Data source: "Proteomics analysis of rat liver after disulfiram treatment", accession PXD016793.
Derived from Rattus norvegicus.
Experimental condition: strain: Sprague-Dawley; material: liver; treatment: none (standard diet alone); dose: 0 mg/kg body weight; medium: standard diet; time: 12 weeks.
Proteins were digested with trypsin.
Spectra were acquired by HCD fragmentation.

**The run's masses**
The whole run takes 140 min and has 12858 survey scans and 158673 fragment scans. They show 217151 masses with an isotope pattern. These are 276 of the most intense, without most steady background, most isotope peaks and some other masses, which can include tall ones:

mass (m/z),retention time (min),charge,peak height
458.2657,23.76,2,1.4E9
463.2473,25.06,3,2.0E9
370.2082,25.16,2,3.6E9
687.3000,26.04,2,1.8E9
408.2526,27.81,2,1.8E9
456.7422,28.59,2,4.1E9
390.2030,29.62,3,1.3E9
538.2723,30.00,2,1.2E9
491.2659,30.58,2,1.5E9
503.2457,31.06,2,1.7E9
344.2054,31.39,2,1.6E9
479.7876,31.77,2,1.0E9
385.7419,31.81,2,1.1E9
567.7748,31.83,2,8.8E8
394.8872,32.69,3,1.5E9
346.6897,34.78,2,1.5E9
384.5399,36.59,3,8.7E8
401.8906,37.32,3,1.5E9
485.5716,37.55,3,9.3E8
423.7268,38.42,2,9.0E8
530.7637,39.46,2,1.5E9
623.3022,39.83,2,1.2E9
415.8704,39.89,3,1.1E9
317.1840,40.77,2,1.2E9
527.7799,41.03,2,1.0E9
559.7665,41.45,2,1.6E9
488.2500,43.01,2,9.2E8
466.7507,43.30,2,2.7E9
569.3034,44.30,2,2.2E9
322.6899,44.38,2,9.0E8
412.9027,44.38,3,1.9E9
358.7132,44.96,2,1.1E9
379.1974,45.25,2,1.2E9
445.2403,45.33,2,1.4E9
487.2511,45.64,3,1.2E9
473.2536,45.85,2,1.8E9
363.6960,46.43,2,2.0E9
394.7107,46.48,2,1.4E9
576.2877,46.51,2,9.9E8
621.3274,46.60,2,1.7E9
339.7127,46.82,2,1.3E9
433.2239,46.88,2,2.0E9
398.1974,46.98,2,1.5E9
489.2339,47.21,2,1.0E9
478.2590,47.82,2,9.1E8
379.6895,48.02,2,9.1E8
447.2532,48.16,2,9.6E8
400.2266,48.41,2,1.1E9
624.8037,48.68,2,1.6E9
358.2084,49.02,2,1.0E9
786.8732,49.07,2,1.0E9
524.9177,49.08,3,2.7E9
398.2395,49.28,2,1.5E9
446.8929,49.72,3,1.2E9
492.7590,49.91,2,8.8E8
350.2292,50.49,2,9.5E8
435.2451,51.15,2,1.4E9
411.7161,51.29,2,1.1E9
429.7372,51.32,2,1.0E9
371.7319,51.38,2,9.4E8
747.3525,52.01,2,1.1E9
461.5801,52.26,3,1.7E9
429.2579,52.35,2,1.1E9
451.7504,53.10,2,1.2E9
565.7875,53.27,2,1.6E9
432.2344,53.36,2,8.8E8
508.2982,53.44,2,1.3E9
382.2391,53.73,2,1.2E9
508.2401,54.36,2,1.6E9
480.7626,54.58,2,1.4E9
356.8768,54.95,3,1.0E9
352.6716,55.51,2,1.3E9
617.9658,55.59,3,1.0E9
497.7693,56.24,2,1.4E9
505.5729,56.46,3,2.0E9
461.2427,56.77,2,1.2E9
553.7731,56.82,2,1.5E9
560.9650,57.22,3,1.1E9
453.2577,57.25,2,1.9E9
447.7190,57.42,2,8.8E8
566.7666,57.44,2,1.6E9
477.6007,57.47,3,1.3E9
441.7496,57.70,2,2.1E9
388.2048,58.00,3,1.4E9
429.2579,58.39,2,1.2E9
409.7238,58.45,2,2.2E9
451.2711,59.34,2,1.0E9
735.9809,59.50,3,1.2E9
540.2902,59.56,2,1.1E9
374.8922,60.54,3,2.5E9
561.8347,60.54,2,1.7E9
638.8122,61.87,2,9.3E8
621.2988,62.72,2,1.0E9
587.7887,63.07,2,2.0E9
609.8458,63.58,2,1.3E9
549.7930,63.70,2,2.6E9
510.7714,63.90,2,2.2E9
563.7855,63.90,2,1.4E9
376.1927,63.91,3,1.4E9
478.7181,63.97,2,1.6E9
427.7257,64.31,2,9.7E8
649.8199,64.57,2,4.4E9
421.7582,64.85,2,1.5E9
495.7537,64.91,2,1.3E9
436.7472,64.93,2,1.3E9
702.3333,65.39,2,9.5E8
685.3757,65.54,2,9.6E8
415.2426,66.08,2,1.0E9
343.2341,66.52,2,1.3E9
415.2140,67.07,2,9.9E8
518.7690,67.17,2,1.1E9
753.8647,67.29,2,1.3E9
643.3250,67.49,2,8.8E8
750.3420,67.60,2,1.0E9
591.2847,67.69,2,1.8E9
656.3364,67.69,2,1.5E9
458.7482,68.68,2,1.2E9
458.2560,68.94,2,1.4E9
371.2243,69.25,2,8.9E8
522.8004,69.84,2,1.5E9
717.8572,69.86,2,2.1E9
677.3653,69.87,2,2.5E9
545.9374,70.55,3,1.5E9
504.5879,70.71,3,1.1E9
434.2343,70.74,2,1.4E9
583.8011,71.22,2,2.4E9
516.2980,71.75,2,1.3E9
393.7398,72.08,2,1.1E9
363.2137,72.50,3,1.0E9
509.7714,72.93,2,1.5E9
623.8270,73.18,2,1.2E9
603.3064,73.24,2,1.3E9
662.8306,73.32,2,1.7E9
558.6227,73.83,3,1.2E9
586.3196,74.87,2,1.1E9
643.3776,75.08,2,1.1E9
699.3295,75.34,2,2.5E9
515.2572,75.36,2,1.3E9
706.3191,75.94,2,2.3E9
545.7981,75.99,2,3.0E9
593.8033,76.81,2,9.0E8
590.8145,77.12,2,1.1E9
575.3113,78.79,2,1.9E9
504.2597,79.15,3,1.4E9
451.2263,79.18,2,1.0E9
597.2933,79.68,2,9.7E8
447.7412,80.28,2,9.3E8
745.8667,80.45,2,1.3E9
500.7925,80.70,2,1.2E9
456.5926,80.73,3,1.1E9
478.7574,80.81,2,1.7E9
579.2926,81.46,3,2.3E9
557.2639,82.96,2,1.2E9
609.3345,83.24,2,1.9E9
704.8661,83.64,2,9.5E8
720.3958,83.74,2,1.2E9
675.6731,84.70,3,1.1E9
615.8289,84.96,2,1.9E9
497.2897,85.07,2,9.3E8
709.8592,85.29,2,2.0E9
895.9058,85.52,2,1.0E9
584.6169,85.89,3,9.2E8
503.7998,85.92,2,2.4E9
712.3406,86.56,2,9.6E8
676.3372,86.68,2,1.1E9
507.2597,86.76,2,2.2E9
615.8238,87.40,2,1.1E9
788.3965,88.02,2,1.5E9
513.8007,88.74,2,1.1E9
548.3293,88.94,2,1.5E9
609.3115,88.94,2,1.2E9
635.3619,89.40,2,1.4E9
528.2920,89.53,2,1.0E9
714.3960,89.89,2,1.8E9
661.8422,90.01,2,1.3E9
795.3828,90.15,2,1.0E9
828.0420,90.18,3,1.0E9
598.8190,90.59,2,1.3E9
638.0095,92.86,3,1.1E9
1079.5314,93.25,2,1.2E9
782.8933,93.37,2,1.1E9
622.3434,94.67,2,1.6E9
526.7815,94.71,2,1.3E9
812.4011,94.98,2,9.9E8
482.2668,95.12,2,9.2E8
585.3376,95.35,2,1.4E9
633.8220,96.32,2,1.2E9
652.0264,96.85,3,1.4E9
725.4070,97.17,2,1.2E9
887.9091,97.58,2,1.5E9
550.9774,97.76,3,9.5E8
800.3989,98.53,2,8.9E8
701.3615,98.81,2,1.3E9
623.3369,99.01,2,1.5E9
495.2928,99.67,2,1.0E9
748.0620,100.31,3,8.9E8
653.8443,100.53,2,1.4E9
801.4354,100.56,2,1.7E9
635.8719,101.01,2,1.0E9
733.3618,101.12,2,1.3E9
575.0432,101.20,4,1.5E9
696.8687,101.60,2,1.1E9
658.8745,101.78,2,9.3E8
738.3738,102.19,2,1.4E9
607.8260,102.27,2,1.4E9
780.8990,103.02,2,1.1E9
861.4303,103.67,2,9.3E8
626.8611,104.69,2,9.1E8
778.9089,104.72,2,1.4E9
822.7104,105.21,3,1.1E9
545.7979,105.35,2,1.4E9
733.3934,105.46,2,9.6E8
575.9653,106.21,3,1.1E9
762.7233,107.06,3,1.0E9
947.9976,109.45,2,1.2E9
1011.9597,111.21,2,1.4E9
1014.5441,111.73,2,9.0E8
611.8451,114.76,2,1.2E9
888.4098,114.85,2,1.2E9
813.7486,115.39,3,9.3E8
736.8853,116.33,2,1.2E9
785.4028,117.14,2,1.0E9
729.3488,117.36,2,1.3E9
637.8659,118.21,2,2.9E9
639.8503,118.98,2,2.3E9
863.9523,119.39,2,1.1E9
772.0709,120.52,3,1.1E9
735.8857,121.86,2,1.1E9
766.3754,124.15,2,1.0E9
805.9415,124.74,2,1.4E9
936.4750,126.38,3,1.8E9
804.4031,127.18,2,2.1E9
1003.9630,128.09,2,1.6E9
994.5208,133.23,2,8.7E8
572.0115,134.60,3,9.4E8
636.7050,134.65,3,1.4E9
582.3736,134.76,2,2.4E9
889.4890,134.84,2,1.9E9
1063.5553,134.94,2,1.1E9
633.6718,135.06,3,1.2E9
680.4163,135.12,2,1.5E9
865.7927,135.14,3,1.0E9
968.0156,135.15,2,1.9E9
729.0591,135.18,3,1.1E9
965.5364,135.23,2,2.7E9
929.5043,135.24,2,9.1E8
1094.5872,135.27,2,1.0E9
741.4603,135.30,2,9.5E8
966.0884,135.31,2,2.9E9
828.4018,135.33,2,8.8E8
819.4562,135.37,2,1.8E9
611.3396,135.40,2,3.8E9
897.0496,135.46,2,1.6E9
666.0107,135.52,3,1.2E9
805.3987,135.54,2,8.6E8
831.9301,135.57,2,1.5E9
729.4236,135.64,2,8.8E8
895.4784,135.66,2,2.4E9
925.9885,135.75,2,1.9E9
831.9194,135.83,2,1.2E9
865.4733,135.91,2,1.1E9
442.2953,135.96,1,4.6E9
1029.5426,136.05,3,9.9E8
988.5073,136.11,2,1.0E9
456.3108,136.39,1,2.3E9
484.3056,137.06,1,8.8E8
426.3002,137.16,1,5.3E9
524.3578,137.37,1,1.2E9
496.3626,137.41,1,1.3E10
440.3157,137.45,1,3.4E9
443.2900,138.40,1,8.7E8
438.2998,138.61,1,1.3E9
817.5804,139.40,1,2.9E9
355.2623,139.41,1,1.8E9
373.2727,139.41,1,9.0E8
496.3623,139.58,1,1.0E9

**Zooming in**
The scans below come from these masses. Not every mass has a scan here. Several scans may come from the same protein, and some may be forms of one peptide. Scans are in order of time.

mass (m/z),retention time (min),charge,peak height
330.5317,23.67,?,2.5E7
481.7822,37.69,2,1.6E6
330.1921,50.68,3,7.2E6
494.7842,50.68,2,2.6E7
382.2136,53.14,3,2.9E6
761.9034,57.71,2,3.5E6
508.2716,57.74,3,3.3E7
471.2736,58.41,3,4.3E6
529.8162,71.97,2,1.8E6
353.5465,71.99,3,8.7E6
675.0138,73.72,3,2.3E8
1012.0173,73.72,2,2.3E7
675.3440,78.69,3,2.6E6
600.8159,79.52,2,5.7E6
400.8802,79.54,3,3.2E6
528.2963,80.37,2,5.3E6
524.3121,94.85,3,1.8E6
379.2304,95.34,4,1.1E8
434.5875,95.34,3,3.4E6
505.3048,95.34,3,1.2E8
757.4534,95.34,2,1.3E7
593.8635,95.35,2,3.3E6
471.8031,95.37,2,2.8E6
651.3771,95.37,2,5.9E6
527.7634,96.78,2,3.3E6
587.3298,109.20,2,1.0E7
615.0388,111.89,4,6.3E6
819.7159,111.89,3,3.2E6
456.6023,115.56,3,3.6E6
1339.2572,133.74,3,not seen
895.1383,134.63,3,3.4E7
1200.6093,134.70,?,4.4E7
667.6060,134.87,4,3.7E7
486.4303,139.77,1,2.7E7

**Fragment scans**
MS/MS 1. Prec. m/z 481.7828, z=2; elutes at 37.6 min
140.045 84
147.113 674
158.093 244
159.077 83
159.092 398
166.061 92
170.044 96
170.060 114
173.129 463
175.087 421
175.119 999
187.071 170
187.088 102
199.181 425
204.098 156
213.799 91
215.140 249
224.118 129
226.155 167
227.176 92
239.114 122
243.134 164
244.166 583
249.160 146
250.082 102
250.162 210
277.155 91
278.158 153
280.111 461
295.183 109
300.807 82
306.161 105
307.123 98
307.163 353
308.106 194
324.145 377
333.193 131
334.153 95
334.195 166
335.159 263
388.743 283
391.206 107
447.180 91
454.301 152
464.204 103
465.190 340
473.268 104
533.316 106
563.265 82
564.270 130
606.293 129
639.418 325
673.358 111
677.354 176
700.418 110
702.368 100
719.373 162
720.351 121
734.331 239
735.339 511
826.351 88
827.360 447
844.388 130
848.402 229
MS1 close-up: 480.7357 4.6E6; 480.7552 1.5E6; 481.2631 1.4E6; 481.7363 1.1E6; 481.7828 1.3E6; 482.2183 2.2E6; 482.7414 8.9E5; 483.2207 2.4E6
Candidate peptides: {"WHGKPLPK": "confident"}
Protein: Transketolase (Tkt, P50137)
Matched peaks:
mz,ion
147.113,y1 +K
244.166,y2 +P
454.301,y4 +PL
639.418,y6 +GK
388.743,y7(2+) +H
324.145,b2 +WH
226.155,y2-H2O
702.368,b6-NH3
473.268,prec-NH3(2+)
159.092,immonium W

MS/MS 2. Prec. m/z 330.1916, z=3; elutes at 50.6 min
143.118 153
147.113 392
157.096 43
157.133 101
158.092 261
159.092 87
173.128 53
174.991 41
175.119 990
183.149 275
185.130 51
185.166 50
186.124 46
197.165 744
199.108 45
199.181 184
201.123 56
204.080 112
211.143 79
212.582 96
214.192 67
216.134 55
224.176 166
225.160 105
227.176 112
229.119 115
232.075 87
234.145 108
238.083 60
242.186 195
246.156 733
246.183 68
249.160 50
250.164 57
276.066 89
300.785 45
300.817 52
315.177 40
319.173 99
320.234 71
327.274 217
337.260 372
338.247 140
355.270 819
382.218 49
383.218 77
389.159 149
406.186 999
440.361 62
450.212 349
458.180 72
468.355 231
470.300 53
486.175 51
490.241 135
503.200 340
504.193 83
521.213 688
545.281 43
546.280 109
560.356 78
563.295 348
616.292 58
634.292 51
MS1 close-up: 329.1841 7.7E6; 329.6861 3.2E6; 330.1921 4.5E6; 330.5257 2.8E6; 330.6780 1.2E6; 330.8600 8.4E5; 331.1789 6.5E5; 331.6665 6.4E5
Candidate peptides: {"KLILDC[+57.0215]AR": "confident"}
Protein: Transketolase (Tkt, P50137)
Matched peaks:
mz,ion
175.119,y1 +R
246.156,y2 +A
406.186,y3 +C[+57.0215]
521.213,y4 +D
634.292,y5 +L
242.186,b2 +KL
355.270,b3 +I
468.355,b4 +L
158.092,y1-NH3
389.159,y3-NH3
503.200,y4-H2O
616.292,y5-H2O
224.176,b2-H2O
225.160,b2-NH3
337.260,b3-H2O
338.247,b3-NH3
214.192,a2
327.274,a3
440.361,a4
199.181,internal-LI-CO
201.123,internal-LD-CO
204.080,internal-C[+57.0215]A-CO
227.176,internal-LI
229.119,internal-LD
232.075,internal-C[+57.0215]A
276.066,internal-DC[+57.0215]

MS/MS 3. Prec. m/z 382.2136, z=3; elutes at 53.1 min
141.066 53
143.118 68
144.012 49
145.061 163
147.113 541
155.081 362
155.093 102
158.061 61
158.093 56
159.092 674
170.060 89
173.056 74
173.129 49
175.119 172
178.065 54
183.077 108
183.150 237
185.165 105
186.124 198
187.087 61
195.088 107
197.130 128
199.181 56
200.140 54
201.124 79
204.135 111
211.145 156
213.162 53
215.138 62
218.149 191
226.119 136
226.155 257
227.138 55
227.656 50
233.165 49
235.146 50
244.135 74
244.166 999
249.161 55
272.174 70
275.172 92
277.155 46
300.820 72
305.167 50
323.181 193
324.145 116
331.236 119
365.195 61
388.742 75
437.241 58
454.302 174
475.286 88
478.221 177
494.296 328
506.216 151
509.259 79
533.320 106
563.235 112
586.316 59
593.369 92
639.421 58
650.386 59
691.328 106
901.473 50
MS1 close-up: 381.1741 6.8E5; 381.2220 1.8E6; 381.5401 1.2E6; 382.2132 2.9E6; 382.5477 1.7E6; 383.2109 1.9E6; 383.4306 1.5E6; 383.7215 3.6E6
Compared with scan 1, the neutral mass is about 182.07 Da heavier. Shared peaks include that scan's y1, y2, y4, y6 and y7(2+). Moved by the same mass: scan 1's b2 to 506.216 (b4 here).
Candidate peptides: {"[-18.0106]-EAWHGKPLPK": "likely"}
Protein: Transketolase (Tkt, P50137), if the peptide is right
Matched peaks:
mz,ion
147.113,y1 +K
244.166,y2 +P
454.302,y4 +PL
227.656,y4(2+)
639.421,y6 +GK
388.742,y7(2+) +H
183.077,b2 +[-18.0106]-EA
506.216,b4 +WH
563.235,b5 +G
691.328,b6 +K
901.473,b8 +PL
226.155,y2-H2O
227.138,y2-NH3
155.081,a2
478.221,a4
183.150,internal-PL-CO
186.124,internal-GK
195.088,internal-HG
211.145,internal-PL
323.181,internal-HGK
324.145,internal-WH
509.259,internal-WHGK
159.092,immonium W

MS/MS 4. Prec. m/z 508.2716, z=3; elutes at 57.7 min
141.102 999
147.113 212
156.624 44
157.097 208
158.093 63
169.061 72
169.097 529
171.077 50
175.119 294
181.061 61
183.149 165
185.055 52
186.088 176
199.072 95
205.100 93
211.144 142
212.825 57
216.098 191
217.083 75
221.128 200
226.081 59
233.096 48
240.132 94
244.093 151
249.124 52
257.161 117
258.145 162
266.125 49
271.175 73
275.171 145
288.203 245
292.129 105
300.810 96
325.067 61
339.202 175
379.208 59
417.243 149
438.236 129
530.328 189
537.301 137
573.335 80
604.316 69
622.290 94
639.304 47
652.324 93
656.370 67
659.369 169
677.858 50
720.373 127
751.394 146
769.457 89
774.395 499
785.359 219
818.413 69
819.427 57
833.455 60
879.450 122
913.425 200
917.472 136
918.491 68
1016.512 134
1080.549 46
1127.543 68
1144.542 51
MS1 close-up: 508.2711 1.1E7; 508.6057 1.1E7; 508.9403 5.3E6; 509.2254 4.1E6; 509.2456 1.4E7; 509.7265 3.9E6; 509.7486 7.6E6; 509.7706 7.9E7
Candidate peptides: {"PAPLQHQVDVYQK": "confident"}
Protein: Transketolase (Tkt, P50137)
Matched peaks:
mz,ion
147.113,y1 +K
275.171,y2 +Q
438.236,y3 +Y
537.301,y4 +V
652.324,y5 +D
751.394,y6 +V
879.450,y7 +Q
1016.512,y8 +H
677.858,y11(2+) +PLQ
169.097,b2 +PA
257.161,y2-H2O
258.145,y2-NH3
1127.543,y9-NH3
141.102,a2
339.202,internal-PLQ
379.208,internal-LQH
604.316,internal-PLQHQ

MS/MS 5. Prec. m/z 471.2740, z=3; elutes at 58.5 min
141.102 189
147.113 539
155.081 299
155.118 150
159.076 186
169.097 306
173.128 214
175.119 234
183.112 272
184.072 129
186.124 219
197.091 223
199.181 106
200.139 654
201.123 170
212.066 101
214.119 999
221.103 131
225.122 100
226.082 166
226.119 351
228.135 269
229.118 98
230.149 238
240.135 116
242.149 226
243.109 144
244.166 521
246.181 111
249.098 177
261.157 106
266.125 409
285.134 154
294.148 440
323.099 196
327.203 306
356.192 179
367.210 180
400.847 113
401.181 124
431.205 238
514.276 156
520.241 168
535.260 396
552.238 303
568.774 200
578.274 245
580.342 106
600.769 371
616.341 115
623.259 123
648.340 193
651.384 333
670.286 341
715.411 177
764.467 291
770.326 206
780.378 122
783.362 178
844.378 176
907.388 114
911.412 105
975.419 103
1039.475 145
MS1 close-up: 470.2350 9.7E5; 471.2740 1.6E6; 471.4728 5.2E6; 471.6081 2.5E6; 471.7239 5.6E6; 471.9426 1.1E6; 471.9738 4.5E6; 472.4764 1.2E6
Candidate peptides: {"HQPTAIIAK[+57.0215]TFK": "likely"}
Protein: Transketolase (Tkt, P50137), if the peptide is right
Matched peaks:
mz,ion
147.113,y1 +K
580.342,y4 +K[+57.0215]TF
651.384,y5 +A
764.467,y6 +I
266.125,b2 +HQ
535.260,b5 +PTA
648.340,b6 +I
249.098,b2-NH3

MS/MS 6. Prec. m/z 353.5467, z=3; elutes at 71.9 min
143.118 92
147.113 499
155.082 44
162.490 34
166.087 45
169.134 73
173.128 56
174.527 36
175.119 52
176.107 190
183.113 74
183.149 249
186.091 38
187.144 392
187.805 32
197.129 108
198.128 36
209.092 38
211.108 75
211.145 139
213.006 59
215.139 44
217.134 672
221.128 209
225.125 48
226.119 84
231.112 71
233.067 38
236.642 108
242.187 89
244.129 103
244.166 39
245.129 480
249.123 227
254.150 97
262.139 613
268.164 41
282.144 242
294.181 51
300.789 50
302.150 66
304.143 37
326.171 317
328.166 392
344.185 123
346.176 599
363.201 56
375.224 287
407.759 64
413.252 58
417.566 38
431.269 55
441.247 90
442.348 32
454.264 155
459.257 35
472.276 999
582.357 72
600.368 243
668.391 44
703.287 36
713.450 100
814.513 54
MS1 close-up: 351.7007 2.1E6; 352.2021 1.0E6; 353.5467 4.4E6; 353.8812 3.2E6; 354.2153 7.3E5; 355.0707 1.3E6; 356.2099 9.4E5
Candidate peptides: {"PFTIKPLDK": "confident"}
Protein: Transketolase (Tkt, P50137)
Matched peaks:
mz,ion
147.113,y1 +K
262.139,y2 +D
375.224,y3 +L
472.276,y4 +P
236.642,y4(2+)
600.368,y5 +K
713.450,y6 +I
407.759,y7(2+) +T
245.129,b2 +PF
346.176,b3 +T
459.257,b4 +I
294.181,b5(2+) +K
244.129,y2-H2O
454.264,y4-H2O
582.357,y5-H2O
328.166,b3-H2O
441.247,b4-H2O
217.134,a2
183.149,internal-PL-CO
187.144,internal-TI-CO
197.129,internal-TI-H2O
211.145,internal-PL
215.139,internal-TI
221.128,internal-FT-CO
231.112,internal-FT-H2O
242.187,internal-IK
249.123,internal-FT
326.171,internal-PLD

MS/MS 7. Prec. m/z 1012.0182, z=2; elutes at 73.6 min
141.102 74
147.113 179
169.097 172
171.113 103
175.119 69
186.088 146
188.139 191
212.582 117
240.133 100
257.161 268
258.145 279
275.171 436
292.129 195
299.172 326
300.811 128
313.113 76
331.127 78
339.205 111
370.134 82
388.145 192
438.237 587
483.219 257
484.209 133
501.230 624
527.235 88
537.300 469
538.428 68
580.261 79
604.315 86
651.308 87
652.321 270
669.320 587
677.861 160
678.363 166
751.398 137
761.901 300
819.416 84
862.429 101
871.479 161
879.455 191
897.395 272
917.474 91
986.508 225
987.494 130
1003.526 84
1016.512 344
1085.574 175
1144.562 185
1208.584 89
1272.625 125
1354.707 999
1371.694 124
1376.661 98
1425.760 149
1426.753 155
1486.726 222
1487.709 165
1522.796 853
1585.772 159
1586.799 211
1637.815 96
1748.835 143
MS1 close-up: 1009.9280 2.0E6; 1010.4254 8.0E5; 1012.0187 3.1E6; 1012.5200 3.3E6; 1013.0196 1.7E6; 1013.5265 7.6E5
Relative to scan 4, this peptide measures about 500.23 Da heavier. Shared peaks include that scan's y1, y2, y3, y4, y5, y6, y8 and y11(2+). Shifted by that mass: that scan's b2 to 669.320 (b7 here).
Candidate peptides: {"LGQSDPAPLQHQVDVYQK": "confident"}
Protein: Transketolase (Tkt, P50137)
Matched peaks:
mz,ion
147.113,y1 +K
275.171,y2 +Q
438.237,y3 +Y
537.300,y4 +V
652.321,y5 +D
751.398,y6 +V
1016.512,y8 +HQ
1354.707,y11 +PLQ
677.861,y11(2+)
1425.760,y12 +A
1522.796,y13 +P
761.901,y13(2+)
1637.815,y14 +D
819.416,y14(2+)
171.113,b2 +LG
299.172,b3 +Q
501.230,b5 +SD
669.320,b7 +PA
879.455,b9 +PL
1144.562,b11 +QH
1272.625,b12 +Q
1371.694,b13 +V
1486.726,b14 +D
1585.772,b15 +V
1748.835,b16 +Y
257.161,y2-H2O
258.145,y2-NH3
483.219,b5-H2O
484.209,b5-NH3
651.308,b7-H2O
862.429,b9-NH3
141.102,internal-PA-CO
169.097,internal-PA
186.088,internal-GQ
292.129,internal-YQ
388.145,internal-GQSD
604.315,internal-PLQHQ
678.363,y11(2+)+i
1426.753,y12+i

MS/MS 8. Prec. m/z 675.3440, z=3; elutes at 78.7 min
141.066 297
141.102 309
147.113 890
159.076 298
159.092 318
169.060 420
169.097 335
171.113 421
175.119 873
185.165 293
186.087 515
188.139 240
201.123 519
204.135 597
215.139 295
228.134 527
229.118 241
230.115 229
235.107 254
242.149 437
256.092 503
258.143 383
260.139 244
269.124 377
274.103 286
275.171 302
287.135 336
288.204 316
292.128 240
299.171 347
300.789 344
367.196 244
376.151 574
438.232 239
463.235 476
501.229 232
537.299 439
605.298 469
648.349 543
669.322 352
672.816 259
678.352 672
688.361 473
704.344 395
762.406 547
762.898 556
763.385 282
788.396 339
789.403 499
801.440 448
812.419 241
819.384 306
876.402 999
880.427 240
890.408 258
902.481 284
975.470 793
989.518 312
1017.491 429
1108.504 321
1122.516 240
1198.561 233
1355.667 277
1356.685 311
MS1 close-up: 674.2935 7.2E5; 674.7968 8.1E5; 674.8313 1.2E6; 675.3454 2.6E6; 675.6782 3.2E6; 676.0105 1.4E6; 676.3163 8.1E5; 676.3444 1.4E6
Relative to scan 7, this peptide measures about 0.99 Da heavier. Recurring here: scan 7's b2, b3, b5, b7, y1, y2, y3 and y4. Shifted by that mass, divided by the ion's charge: scan 7's y8 to 1017.491, y11(2+) to 678.352, y13(2+) to 762.406.
Candidate peptides: {"LGQSDPAPLQHQ[+0.9840]VDVYQK": "probable"}
Protein: Transketolase (Tkt, P50137)
Matched peaks:
mz,ion
147.113,y1 +K
275.171,y2 +Q
438.232,y3 +Y
537.299,y4 +V
880.427,y7 +Q[+0.9840]VD
1017.491,y8 +H
678.352,y11(2+) +PLQ
762.406,y13(2+) +PA
171.113,b2 +LG
299.171,b3 +Q
501.229,b5 +SD
669.322,b7 +PA
258.143,y2-NH3
367.196,y6-H2O(2+)
989.518,b10-H2O
1355.667,b13-NH3

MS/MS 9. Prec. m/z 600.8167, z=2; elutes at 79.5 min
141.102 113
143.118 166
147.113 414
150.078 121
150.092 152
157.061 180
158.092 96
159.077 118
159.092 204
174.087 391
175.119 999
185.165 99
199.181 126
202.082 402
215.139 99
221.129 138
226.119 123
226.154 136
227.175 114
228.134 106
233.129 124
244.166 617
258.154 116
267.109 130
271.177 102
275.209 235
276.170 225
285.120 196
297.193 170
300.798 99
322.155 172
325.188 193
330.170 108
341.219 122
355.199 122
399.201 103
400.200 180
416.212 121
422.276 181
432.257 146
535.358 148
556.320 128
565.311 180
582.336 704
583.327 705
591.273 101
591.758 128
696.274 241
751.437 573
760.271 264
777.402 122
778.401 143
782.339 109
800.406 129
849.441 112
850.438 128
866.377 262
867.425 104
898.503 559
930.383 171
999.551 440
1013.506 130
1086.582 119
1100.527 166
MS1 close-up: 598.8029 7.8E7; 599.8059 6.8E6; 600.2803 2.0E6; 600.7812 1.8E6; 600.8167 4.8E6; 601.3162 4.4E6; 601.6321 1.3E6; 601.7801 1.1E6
Candidate peptides: {"NSTFSELFKK": "confident"}
Protein: Transketolase (Tkt, P50137)
Matched peaks:
mz,ion
147.113,y1 +K
275.209,y2 +K
422.276,y3 +F
535.358,y4 +L
751.437,y6 +SE
898.503,y7 +F
999.551,y8 +T
1086.582,y9 +S
202.082,b2 +NS
285.120,b3-H2O
174.087,a2

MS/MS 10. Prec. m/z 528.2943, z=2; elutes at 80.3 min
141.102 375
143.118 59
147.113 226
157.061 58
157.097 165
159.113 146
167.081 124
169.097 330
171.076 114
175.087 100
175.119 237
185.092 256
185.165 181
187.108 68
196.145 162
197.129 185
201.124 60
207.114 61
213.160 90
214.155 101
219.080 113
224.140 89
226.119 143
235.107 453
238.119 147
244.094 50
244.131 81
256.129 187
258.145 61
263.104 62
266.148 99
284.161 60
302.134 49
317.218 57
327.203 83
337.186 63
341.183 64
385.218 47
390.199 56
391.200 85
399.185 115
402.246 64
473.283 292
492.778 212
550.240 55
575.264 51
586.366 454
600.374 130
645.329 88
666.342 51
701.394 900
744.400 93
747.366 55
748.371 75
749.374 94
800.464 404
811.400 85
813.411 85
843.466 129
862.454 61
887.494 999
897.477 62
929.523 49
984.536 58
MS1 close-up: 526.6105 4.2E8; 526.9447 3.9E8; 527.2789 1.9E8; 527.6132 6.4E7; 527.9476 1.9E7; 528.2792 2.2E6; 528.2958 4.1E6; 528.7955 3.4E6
Candidate peptides: {"APSVDIANIR": "confident"}
Protein: Transketolase (Tkt, P50137)
Matched peaks:
mz,ion
175.119,y1 +R
402.246,y3 +NI
473.283,y4 +A
586.366,y5 +I
701.394,y6 +D
800.464,y7 +V
887.494,y8 +S
492.778,y9(2+) +P
169.097,b2 +AP
256.129,b3 +S
385.218,y3-NH3
238.119,b3-H2O
337.186,b4-H2O
141.102,a2
157.097,internal-PS-CO
159.113,internal-SV-CO
167.081,internal-PS-H2O
185.092,internal-PS
187.108,internal-SV
266.148,internal-PSV-H2O
284.161,internal-PSV
302.134,internal-SVD
399.185,internal-PSVD

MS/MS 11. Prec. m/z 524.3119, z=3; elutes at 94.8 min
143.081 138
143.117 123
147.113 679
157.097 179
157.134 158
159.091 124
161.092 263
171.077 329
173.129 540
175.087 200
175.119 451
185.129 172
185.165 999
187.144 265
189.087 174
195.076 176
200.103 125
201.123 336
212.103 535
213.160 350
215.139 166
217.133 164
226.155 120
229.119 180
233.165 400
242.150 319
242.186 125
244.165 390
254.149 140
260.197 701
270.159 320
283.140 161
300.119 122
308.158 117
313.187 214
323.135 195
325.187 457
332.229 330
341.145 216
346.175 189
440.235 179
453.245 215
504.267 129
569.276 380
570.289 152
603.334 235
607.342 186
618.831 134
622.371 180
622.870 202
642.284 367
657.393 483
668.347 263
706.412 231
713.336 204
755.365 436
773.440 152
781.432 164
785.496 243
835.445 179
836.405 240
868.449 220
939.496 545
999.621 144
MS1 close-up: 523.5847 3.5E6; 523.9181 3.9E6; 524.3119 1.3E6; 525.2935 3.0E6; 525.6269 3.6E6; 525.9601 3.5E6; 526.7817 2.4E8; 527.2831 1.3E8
Candidate peptides: {"VLDPFTIKPLDK[+57.0215]K": "likely"}
Protein: Transketolase (Tkt, P50137), if the peptide is right
Matched peaks:
mz,ion
147.113,y1 +K
332.229,y2 +K[+57.0215]
657.393,y5 +PLD
999.621,y8 +TIK
622.371,y10(2+) +PF
213.160,b2 +VL
185.165,a2
622.870,y10(2+)+i

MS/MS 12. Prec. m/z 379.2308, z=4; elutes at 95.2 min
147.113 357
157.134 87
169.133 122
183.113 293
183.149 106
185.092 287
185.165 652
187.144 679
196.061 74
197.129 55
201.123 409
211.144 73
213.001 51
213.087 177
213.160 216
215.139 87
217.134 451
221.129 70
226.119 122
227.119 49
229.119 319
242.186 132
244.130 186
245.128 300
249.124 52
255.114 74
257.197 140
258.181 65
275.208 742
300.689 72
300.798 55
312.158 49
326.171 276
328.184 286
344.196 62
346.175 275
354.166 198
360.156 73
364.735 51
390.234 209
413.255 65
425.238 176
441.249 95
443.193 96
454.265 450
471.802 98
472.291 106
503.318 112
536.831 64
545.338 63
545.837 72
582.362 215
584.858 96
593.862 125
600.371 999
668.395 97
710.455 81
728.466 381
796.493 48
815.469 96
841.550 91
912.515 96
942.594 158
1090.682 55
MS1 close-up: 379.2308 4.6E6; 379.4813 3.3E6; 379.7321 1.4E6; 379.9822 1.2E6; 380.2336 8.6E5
Candidate peptides: {"VLDPFTIKPLDKK": "confident"}
Protein: Transketolase (Tkt, P50137)
Matched peaks:
mz,ion
147.113,y1 +K
275.208,y2 +K
390.234,y3 +D
503.318,y4 +L
600.371,y5 +P
300.689,y5(2+)
728.466,y6 +K
364.735,y6(2+)
841.550,y7 +I
942.594,y8 +T
471.802,y8(2+)
545.338,y9(2+) +F
593.862,y10(2+) +P
213.160,b2 +VL
328.184,b3 +D
425.238,b4 +P
257.197,y2-H2O
258.181,y2-NH3
582.362,y5-H2O
710.455,y6-H2O
584.858,y10-H2O(2+)
185.165,a2
183.149,internal-PL-CO
185.092,internal-DP-CO
187.144,internal-TI-CO
197.129,internal-TI-H2O
201.123,internal-LD-CO
211.144,internal-PL
213.087,internal-DP
215.139,internal-TI
217.134,internal-PF-CO
221.129,internal-FT-CO
229.119,internal-LD
242.186,internal-IK
244.130,internal-DK
245.128,internal-PF
249.124,internal-FT
326.171,internal-LDP
346.175,internal-PFT
360.156,internal-DPF
454.265,internal-KPLD
545.837,y9(2+)+i

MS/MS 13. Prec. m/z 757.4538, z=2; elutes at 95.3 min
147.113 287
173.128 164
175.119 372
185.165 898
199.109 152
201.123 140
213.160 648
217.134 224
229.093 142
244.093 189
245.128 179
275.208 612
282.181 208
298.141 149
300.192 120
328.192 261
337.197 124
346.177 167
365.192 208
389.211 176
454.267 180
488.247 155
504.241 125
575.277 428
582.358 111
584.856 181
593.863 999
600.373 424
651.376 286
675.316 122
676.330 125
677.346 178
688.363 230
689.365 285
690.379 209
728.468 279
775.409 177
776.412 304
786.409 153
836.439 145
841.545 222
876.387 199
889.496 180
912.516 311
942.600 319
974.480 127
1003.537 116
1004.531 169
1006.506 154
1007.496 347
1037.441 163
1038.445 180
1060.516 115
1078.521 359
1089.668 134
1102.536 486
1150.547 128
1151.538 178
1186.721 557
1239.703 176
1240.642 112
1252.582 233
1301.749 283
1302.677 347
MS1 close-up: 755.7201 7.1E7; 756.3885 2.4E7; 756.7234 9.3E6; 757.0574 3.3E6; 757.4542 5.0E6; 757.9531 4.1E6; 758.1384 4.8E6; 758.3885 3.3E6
The same neutral mass as scan 12, at another charge and at about the same time. Recurring here: that scan's b2, y1, y2, y5, y6, y7, y8 and y10(2+).
Candidate peptides: {"VLDPFTIKPLDKK": "confident"}
Protein: Transketolase (Tkt, P50137)
Matched peaks:
mz,ion
147.113,y1 +K
275.208,y2 +K
600.373,y5 +PLD
728.468,y6 +K
841.545,y7 +I
942.600,y8 +T
1089.668,y9 +F
1186.721,y10 +P
593.863,y10(2+)
1301.749,y11 +D
651.376,y11(2+)
213.160,b2 +VL
1239.703,b11
582.358,y5-H2O
584.856,y10-H2O(2+)
185.165,a2
300.192,a3
217.134,internal-PF-CO
245.128,internal-PF
346.177,internal-PFT
454.267,internal-KPLD

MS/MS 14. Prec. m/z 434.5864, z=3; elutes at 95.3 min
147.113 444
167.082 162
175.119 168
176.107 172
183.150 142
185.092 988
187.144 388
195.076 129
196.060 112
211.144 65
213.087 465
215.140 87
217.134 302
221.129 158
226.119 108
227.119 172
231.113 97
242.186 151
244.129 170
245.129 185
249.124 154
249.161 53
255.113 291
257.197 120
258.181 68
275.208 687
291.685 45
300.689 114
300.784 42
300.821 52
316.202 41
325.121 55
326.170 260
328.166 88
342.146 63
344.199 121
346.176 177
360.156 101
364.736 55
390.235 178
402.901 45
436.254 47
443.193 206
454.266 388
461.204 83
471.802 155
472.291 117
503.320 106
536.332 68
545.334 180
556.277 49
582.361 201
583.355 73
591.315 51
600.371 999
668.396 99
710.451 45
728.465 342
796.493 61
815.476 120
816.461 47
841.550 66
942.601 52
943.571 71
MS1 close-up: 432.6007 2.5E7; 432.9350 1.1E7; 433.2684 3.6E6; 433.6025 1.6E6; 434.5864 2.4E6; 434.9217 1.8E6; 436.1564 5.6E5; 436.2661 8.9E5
Compared with scan 13, this peptide measures about 212.16 Da lighter. The two peak together, so the shorter may have broken off the longer in the ion source. The peaks in common include that scan's y1, y2, y5, y6, y7 and y8.
Candidate peptides: {"DPFTIKPLDKK": "confident"}
Protein: Transketolase (Tkt, P50137)
Matched peaks:
mz,ion
147.113,y1 +K
275.208,y2 +K
390.235,y3 +D
503.320,y4 +L
600.371,y5 +P
300.689,y5(2+)
728.465,y6 +K
364.736,y6(2+)
841.550,y7 +I
942.601,y8 +T
471.802,y8(2+)
545.334,y9(2+) +F
213.087,b2 +DP
360.156,b3 +F
461.204,b4 +T
257.197,y2-H2O
258.181,y2-NH3
582.361,y5-H2O
291.685,y5-H2O(2+)
710.451,y6-H2O
536.332,y9-H2O(2+)
195.076,b2-H2O
342.146,b3-H2O
443.193,b4-H2O
556.277,b5-H2O
185.092,a2
183.150,internal-PL-CO
187.144,internal-TI-CO
211.144,internal-PL
215.140,internal-TI
217.134,internal-PF-CO
221.129,internal-FT-CO
231.113,internal-FT-H2O
242.186,internal-IK
244.129,internal-DK
245.129,internal-PF
249.124,internal-FT
326.170,internal-PLD
328.166,internal-PFT-H2O
346.176,internal-PFT
454.266,internal-KPLD

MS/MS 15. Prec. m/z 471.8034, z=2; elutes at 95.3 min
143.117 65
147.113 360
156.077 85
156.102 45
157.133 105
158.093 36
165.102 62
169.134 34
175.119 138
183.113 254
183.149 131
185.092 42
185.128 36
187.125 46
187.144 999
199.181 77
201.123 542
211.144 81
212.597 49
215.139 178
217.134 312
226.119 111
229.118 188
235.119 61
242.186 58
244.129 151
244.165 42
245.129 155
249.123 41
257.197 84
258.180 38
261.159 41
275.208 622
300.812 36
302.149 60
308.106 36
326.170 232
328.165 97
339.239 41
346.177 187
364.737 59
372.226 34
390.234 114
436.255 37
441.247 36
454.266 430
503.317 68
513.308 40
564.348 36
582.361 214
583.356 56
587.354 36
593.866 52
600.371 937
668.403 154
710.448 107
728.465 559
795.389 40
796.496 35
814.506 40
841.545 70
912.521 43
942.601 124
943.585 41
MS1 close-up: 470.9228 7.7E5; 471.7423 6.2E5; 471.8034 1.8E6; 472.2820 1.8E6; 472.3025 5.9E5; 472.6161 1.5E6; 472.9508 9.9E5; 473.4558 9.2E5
Against scan 14, this peptide measures about 359.15 Da lighter. The two peak together, so the shorter may have broken off the longer in the ion source. Shared peaks include that scan's y1, y2, y3, y4, y5, y6, y6(2+) and y7.
Candidate peptides: {"TIKPLDKK": "confident"}
Protein: Transketolase (Tkt, P50137) (or a close relative)
Matched peaks:
mz,ion
147.113,y1 +K
275.208,y2 +K
390.234,y3 +D
503.317,y4 +L
600.371,y5 +P
728.465,y6 +K
364.737,y6(2+)
841.545,y7 +I
215.139,b2 +TI
668.403,b6
796.496,b7 +K
257.197,y2-H2O
258.180,y2-NH3
372.226,y3-H2O
582.361,y5-H2O
710.448,y6-H2O
187.144,a2
942.601,prec
183.149,internal-PL-CO
201.123,internal-LD-CO
211.144,internal-PL
229.118,internal-LD
242.186,internal-IK
244.129,internal-DK
326.170,internal-PLD
339.239,internal-IKP
454.266,internal-KPLD

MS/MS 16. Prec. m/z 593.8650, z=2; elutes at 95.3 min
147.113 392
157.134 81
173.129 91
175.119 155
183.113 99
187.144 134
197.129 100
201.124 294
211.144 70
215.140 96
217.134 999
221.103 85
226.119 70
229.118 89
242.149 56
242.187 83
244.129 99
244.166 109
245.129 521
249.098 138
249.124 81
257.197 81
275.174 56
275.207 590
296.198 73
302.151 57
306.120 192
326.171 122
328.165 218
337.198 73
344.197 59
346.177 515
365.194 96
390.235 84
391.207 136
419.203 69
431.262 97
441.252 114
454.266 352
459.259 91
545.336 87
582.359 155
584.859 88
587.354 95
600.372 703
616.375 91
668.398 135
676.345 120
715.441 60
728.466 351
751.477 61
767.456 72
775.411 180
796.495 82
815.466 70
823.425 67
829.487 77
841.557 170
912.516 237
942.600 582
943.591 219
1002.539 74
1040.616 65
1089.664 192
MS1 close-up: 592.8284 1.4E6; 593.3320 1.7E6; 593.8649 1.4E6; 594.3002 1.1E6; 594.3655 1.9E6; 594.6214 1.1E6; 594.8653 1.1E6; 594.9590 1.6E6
Against scan 14, this peptide measures about 115.02 Da lighter. The two peak together, so the shorter may have broken off the longer in the ion source. Recurring here: that scan's y1, y2, y3, y5, y6, y7, y8 and y9(2+). Shifted by that mass: that scan's b3 to 245.129 (b2 here), b4 to 346.177 (b3 here).
Candidate peptides: {"PFTIKPLDKK": "confident"}
Protein: Transketolase (Tkt, P50137)
Matched peaks:
mz,ion
147.113,y1 +K
275.207,y2 +K
390.235,y3 +D
600.372,y5 +PL
728.466,y6 +K
841.557,y7 +I
942.600,y8 +T
1089.664,y9 +F
545.336,y9(2+)
245.129,b2 +PF
346.177,b3 +T
459.259,b4 +I
587.354,b5 +K
912.516,b8 +PLD
1040.616,b9 +K
257.197,y2-H2O
582.359,y5-H2O
328.165,b3-H2O
441.252,b4-H2O
217.134,a2
431.262,a4
584.859,prec-H2O(2+)
187.144,internal-TI-CO
197.129,internal-TI-H2O
201.124,internal-LD-CO
211.144,internal-PL
215.140,internal-TI
229.118,internal-LD
242.187,internal-IK
244.129,internal-DK
249.124,internal-FT
326.171,internal-PLD
454.266,internal-KPLD

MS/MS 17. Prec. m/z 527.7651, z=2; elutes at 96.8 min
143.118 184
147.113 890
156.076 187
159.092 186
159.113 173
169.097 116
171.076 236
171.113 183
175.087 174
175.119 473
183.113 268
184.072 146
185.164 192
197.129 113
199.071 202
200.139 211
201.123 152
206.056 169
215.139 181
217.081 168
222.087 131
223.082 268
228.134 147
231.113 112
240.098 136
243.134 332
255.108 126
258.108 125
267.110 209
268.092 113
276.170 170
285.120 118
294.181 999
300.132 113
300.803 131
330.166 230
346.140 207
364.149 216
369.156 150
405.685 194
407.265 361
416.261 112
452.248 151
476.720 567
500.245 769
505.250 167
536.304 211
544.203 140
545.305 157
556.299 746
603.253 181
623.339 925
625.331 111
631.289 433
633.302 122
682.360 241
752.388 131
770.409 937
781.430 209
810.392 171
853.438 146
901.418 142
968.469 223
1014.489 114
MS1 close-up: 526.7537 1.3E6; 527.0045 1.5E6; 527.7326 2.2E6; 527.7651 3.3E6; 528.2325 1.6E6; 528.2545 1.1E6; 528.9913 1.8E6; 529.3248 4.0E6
Candidate peptides: {"NST[-18.0106]FSELFK": "likely", "NS[-18.0106]TFSELFK": "unlikely"}
The doubt is over which residue is modified.
Protein: Transketolase (Tkt, P50137)
Matched peaks (top candidate):
mz,ion
147.113,y1 +K
294.181,y2 +F
407.265,y3 +L
536.304,y4 +E
623.339,y5 +S
770.409,y6 +F
853.438,y7 +T[-18.0106]
285.120,b3 +NST[-18.0106]
276.170,y2-H2O
184.072,b2-H2O
267.110,b3-H2O
268.092,b3-NH3
330.166,internal-SEL
346.140,internal-FSE-H2O
364.149,internal-FSE

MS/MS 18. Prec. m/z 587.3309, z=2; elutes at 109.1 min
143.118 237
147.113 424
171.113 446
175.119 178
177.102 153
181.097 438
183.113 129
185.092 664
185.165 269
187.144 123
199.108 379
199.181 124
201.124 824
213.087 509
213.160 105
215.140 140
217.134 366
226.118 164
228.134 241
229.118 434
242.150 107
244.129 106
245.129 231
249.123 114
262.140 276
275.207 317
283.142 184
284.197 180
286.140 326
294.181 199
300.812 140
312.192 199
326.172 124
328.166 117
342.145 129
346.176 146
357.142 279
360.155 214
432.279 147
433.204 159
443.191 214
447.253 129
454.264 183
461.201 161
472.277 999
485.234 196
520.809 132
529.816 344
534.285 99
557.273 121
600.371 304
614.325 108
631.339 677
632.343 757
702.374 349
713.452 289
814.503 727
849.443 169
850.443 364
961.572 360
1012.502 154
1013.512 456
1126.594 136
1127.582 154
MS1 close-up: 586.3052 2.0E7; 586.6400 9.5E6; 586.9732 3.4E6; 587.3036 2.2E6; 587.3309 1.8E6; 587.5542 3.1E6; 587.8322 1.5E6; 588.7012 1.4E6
Against scan 6, this peptide measures about 115.03 Da heavier. Recurring here: scan 6's y1, y2, y4, y5 and y6. Shifted by that mass: scan 6's b2 to 360.155 (b3 here), b3 to 461.201 (b4 here).
Candidate peptides: {"DPFTIKPLDK": "confident"}
Protein: Transketolase (Tkt, P50137)
Matched peaks:
mz,ion
147.113,y1 +K
262.140,y2 +D
472.277,y4 +PL
600.371,y5 +K
713.452,y6 +I
814.503,y7 +T
961.572,y8 +F
529.816,y9(2+) +P
213.087,b2 +DP
360.155,b3 +F
461.201,b4 +T
244.129,y2-H2O
454.264,y4-H2O
520.809,y9-H2O(2+)
342.145,b3-H2O
443.191,b4-H2O
185.092,a2
326.172,internal-PLD
328.166,internal-PFT-H2O
346.176,internal-PFT

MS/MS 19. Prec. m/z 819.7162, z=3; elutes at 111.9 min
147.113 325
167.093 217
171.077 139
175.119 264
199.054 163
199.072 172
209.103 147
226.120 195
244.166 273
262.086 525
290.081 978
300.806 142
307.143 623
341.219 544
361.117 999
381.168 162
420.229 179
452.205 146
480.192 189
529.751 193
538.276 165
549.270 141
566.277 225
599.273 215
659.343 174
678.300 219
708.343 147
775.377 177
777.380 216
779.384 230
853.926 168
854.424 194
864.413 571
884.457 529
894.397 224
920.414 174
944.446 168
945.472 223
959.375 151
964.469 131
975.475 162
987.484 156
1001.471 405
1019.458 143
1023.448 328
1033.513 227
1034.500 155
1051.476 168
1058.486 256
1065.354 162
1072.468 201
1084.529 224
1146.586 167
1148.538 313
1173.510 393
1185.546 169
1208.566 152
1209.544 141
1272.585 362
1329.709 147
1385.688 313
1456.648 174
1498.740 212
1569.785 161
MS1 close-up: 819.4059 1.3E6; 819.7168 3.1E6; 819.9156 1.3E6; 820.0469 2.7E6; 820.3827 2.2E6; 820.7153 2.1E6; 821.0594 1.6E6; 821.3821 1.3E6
Candidate peptides: {"C[+57.0215]EAFGWHAIIVDGHSVEELC[+57.0215]K": "confident"}
Protein: Transketolase (Tkt, P50137)
Matched peaks:
mz,ion
147.113,y1 +K
307.143,y2 +C[+57.0215]
420.229,y3 +L
549.270,y4 +E
678.300,y5 +E
777.380,y6 +V
864.413,y7 +S
1001.471,y8 +H
1058.486,y9 +G
529.751,y9(2+)
1173.510,y10 +D
1272.585,y11 +V
1385.688,y12 +I
1498.740,y13 +I
1569.785,y14 +A
853.926,y15(2+) +H
975.475,y17(2+) +GW
1084.529,y19(2+) +AF
290.081,b2 +C[+57.0215]E
361.117,b3 +A
959.375,b8
480.192,b8(2+)
1072.468,b9 +I
1185.546,b10 +I
1456.648,b13 +VDG
1019.458,b18(2+)
262.086,a2
209.103,internal-HA
381.168,internal-GWH
452.205,internal-GWHA
854.424,y15(2+)+i

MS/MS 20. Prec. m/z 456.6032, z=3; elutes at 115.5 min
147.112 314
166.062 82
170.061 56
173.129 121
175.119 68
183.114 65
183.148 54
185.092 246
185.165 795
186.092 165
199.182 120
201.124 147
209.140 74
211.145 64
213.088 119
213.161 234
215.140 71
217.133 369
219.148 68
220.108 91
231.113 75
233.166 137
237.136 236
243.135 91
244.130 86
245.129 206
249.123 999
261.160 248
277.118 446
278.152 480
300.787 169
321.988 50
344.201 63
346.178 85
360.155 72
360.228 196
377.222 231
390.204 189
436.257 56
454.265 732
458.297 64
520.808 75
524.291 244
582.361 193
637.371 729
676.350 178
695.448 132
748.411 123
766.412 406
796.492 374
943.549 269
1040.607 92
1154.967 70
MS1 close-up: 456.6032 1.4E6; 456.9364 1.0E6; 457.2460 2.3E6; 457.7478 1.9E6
Against scan 13, this peptide measures about 146.11 Da lighter. Shared peaks include that scan's b2 and y1. Moved by the same mass: scan 13's y5 to 454.265 (y4 here), y6 to 582.361 (y5 here), y7 to 695.448 (y6 here), y8 to 796.492 (y7 here), y9 to 943.549 (y8 here).
Candidate peptides: {"VLDPFTIKPLD[-18.0106]K": "probable"}
Protein: Transketolase (Tkt, P50137)
Matched peaks:
mz,ion
147.112,y1 +K
244.130,y2 +D[-18.0106]
454.265,y4 +PL
582.361,y5 +K
695.448,y6 +I
796.492,y7 +T
943.549,y8 +F
1040.607,y9 +P
520.808,y9(2+)
213.161,b2 +VL
436.257,y4-H2O
185.165,a2
346.178,internal-PFT
360.155,internal-DPF

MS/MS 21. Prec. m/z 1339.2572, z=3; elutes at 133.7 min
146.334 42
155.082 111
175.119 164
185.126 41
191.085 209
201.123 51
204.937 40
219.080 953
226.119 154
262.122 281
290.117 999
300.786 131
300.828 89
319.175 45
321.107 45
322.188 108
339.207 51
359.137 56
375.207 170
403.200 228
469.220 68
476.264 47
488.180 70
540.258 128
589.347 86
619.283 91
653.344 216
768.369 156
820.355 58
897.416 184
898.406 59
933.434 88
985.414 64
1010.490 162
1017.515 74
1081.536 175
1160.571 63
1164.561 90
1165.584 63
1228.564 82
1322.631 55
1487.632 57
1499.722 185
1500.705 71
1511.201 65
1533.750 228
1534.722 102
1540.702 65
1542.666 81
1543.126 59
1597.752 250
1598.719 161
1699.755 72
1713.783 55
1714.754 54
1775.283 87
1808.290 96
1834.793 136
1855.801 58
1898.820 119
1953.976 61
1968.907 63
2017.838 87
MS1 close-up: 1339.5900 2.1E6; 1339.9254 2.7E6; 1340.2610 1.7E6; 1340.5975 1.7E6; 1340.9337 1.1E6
Candidate peptides: {"M[+15.9949]AAISESNINLC[+57.0215]GSHC[+57.0215]GVSIGEDGPSQM[+31.9898]ALEDLAMFR": "unlikely", "M[+15.9949]AAISESNINLC[+57.0215]GSHC[+57.0215]GVSIGEDGPSQMALEDLAM[+31.9898]FR": "unlikely"}
The doubt is over which residue is modified.
Protein: Transketolase (Tkt, P50137), if the peptide is right
Matched peaks (top candidate):
mz,ion
175.119,y1 +R
322.188,y2 +F
319.175,y5(2+) +LAM
1228.564,y10
1540.702,y13 +PSQ
1597.752,y14 +G
1898.820,y17 +GED
1598.719,y29(2+)
219.080,b2 +M[+15.9949]A
290.117,b3 +A
403.200,b4 +I
619.283,b6 +SE
820.355,b8 +SN
933.434,b9 +I
1160.571,b11 +NL
155.082,b2-CH4SO
226.119,b3-CH4SO
191.085,a2
262.122,a3
375.207,a4
201.123,internal-IS

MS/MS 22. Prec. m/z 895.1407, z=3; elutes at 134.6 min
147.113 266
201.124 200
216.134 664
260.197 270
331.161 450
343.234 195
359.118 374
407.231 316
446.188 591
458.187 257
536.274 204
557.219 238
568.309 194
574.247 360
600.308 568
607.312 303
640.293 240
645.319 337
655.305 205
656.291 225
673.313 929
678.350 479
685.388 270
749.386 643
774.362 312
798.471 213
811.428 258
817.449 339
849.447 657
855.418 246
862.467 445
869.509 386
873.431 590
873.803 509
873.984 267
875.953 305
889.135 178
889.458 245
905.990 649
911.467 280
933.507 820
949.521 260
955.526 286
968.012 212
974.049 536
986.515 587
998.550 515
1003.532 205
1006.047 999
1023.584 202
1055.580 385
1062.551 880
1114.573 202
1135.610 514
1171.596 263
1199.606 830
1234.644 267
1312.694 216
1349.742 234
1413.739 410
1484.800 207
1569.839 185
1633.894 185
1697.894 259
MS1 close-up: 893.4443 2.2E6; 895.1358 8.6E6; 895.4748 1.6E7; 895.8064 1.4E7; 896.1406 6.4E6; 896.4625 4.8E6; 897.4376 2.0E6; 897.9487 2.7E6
Candidate peptides: {"SKDDQVTVIGAGVTLHEALAAAEM[+15.9949]LK": "confident"}
Protein: Transketolase (Tkt, P50137)
Matched peaks:
mz,ion
147.113,y1 +K
260.197,y2 +L
407.231,y3 +M[+15.9949]
536.274,y4 +E
607.312,y5 +A
678.350,y6 +A
749.386,y7 +A
862.467,y8 +L
933.507,y9 +A
1062.551,y10 +E
1199.606,y11 +H
600.308,y11(2+)
1312.694,y12 +L
1413.739,y13 +T
1569.839,y15 +GV
1697.894,y17 +GA
849.447,y17(2+)
905.990,y18(2+) +I
955.526,y19(2+) +V
1006.047,y20(2+) +T
1055.580,y21(2+) +V
1234.644,y24(2+) +DDQ
216.134,b2 +SK
331.161,b3 +D
446.188,b4 +D
574.247,b5 +Q
673.313,b6 +V
774.362,b7 +T
873.431,b8 +V
986.515,b9 +I
1114.573,b11 +GA
1171.596,b12 +G
1484.800,b15 +VTL
811.428,b16(2+) +H
875.953,b17(2+) +E
911.467,b18(2+) +A
968.012,b19(2+) +L
1003.532,b20(2+) +A
343.234,y3-CH4SO
685.388,y7-CH4SO
798.471,y8-CH4SO
869.509,y9-CH4SO
998.550,y10-CH4SO
1135.610,y11-CH4SO
568.309,y11-CH4SO(2+)
1349.742,y13-CH4SO
1633.894,y17-CH4SO
817.449,y17-CH4SO(2+)
974.049,y20-CH4SO(2+)
1023.584,y21-CH4SO(2+)
557.219,b5-NH3
655.305,b6-H2O
656.291,b6-NH3
855.418,b8-H2O
645.319,a6
873.803,prec-CH4SO(3+)
889.135,prec-H2O(3+)
889.458,prec-NH3(3+)
201.124,internal-VT
359.118,internal-DDQ
458.187,internal-DDQV

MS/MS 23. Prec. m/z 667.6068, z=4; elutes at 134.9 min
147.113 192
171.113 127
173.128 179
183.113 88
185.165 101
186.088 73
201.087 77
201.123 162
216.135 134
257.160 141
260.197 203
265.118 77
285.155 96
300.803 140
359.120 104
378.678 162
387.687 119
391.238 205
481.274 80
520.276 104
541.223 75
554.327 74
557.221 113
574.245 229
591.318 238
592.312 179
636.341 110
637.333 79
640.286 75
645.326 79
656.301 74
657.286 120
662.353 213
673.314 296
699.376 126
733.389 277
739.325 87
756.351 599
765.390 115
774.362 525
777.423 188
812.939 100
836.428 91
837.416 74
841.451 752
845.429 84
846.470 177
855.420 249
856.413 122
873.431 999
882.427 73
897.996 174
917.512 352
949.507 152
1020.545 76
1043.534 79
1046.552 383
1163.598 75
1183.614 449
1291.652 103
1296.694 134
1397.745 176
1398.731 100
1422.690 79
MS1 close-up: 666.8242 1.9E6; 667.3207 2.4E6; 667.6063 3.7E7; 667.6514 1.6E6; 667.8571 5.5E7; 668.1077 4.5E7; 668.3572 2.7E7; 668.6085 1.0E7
Relative to scan 22, the neutral mass is about 16.00 Da lighter. Recurring here: that scan's b2, b5, b6, b7, b8, y1 and y2. Shifted by that mass: that scan's y3 to 391.238, y4 to 520.276, y5 to 591.318, y6 to 662.353, y7 to 733.389.
Candidate peptides: {"SKDDQVTVIGAGVTLHEALAAAEMLK": "confident"}
Protein: Transketolase (Tkt, P50137)
Matched peaks:
mz,ion
147.113,y1 +K
260.197,y2 +L
391.238,y3 +M
520.276,y4 +E
591.318,y5 +A
662.353,y6 +A
733.389,y7 +A
846.470,y8 +L
917.512,y9 +A
1046.552,y10 +E
1183.614,y11 +H
592.312,y11(2+)
1296.694,y12 +L
1397.745,y13 +T
699.376,y13(2+)
777.423,y15(2+) +GV
812.939,y16(2+) +A
841.451,y17(2+) +G
897.996,y18(2+) +I
216.135,b2 +SK
574.245,b5 +DDQ
673.314,b6 +V
774.362,b7 +T
387.687,b7(2+)
873.431,b8 +V
1043.534,b10 +IG
645.326,y6-NH3
557.221,b5-NH3
756.351,b7-H2O
378.678,b7-H2O(2+)
855.420,b8-H2O
856.413,b8-NH3
171.113,internal-IG
173.128,internal-VT-CO
183.113,internal-VT-H2O
186.088,internal-GAG
201.087,internal-EA
201.123,internal-VT
285.155,internal-GAGV
359.120,internal-DDQ

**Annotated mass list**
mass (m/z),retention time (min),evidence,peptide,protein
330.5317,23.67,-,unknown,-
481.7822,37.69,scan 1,WHGKPLPK,Tkt
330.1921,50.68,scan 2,KLILDC[+57.0215]AR,Tkt
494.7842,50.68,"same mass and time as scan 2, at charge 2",KLILDC[+57.0215]AR,Tkt
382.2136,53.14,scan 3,[-18.0106]-EAWHGKPLPK (uncertain),"Tkt, if the peptide is right"
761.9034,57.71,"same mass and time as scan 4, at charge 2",PAPLQHQVDVYQK,Tkt
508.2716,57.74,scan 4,PAPLQHQVDVYQK,Tkt
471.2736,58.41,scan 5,HQPTAIIAK[+57.0215]TFK (uncertain),"Tkt, if the peptide is right"
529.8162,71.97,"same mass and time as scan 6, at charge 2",PFTIKPLDK,Tkt
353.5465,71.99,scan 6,PFTIKPLDK,Tkt
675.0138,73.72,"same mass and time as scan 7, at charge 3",LGQSDPAPLQHQVDVYQK,Tkt
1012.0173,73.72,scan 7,LGQSDPAPLQHQVDVYQK,Tkt
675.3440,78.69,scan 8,LGQSDPAPLQHQ[+0.9840]VDVYQK,Tkt
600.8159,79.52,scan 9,NSTFSELFKK,Tkt
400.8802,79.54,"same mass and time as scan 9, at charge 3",NSTFSELFKK,Tkt
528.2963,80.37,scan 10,APSVDIANIR,Tkt
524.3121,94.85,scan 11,VLDPFTIKPLDK[+57.0215]K (uncertain),"Tkt, if the peptide is right"
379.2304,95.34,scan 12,VLDPFTIKPLDKK,Tkt
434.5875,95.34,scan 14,DPFTIKPLDKK,Tkt
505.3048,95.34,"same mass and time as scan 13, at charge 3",VLDPFTIKPLDKK,Tkt
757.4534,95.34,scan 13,VLDPFTIKPLDKK,Tkt
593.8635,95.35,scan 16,PFTIKPLDKK,Tkt
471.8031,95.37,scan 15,TIKPLDKK,Tkt (or a close relative)
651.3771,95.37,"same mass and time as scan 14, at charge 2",DPFTIKPLDKK,Tkt
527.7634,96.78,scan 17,NST[-18.0106]FSELFK (site uncertain),Tkt
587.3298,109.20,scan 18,DPFTIKPLDK,Tkt
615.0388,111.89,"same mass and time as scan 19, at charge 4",C[+57.0215]EAFGWHAIIVDGHSVEELC[+57.0215]K,Tkt
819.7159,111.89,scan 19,C[+57.0215]EAFGWHAIIVDGHSVEELC[+57.0215]K,Tkt
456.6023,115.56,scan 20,VLDPFTIKPLD[-18.0106]K,Tkt
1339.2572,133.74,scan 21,M[+15.9949]AAISESNINLC[+57.0215]GSHC[+57.0215]GVSIGEDGPSQM[+31.9898]ALEDLAMFR (only a guess),"Tkt, if the peptide is right"
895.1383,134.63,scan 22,SKDDQVTVIGAGVTLHEALAAAEM[+15.9949]LK,Tkt
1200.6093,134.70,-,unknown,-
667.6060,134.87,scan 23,SKDDQVTVIGAGVTLHEALAAAEMLK,Tkt
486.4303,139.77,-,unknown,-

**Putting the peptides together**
- Scans 1, 2, 4, 6, 7, 8, 9, 10, 12, 13, 14, 15, 16, 17, 18, 19, 20, 22 and 23: 16 peptides of Transketolase (Tkt, P50137). These scans cover residues 187-204, 206-226, 257-264, 293-302, 344-353, 498-523 and 531-550 of its 623 residues. 1 of the peptides could also come from a close relative. Scans 3, 5, 11 and 21 may belong here too.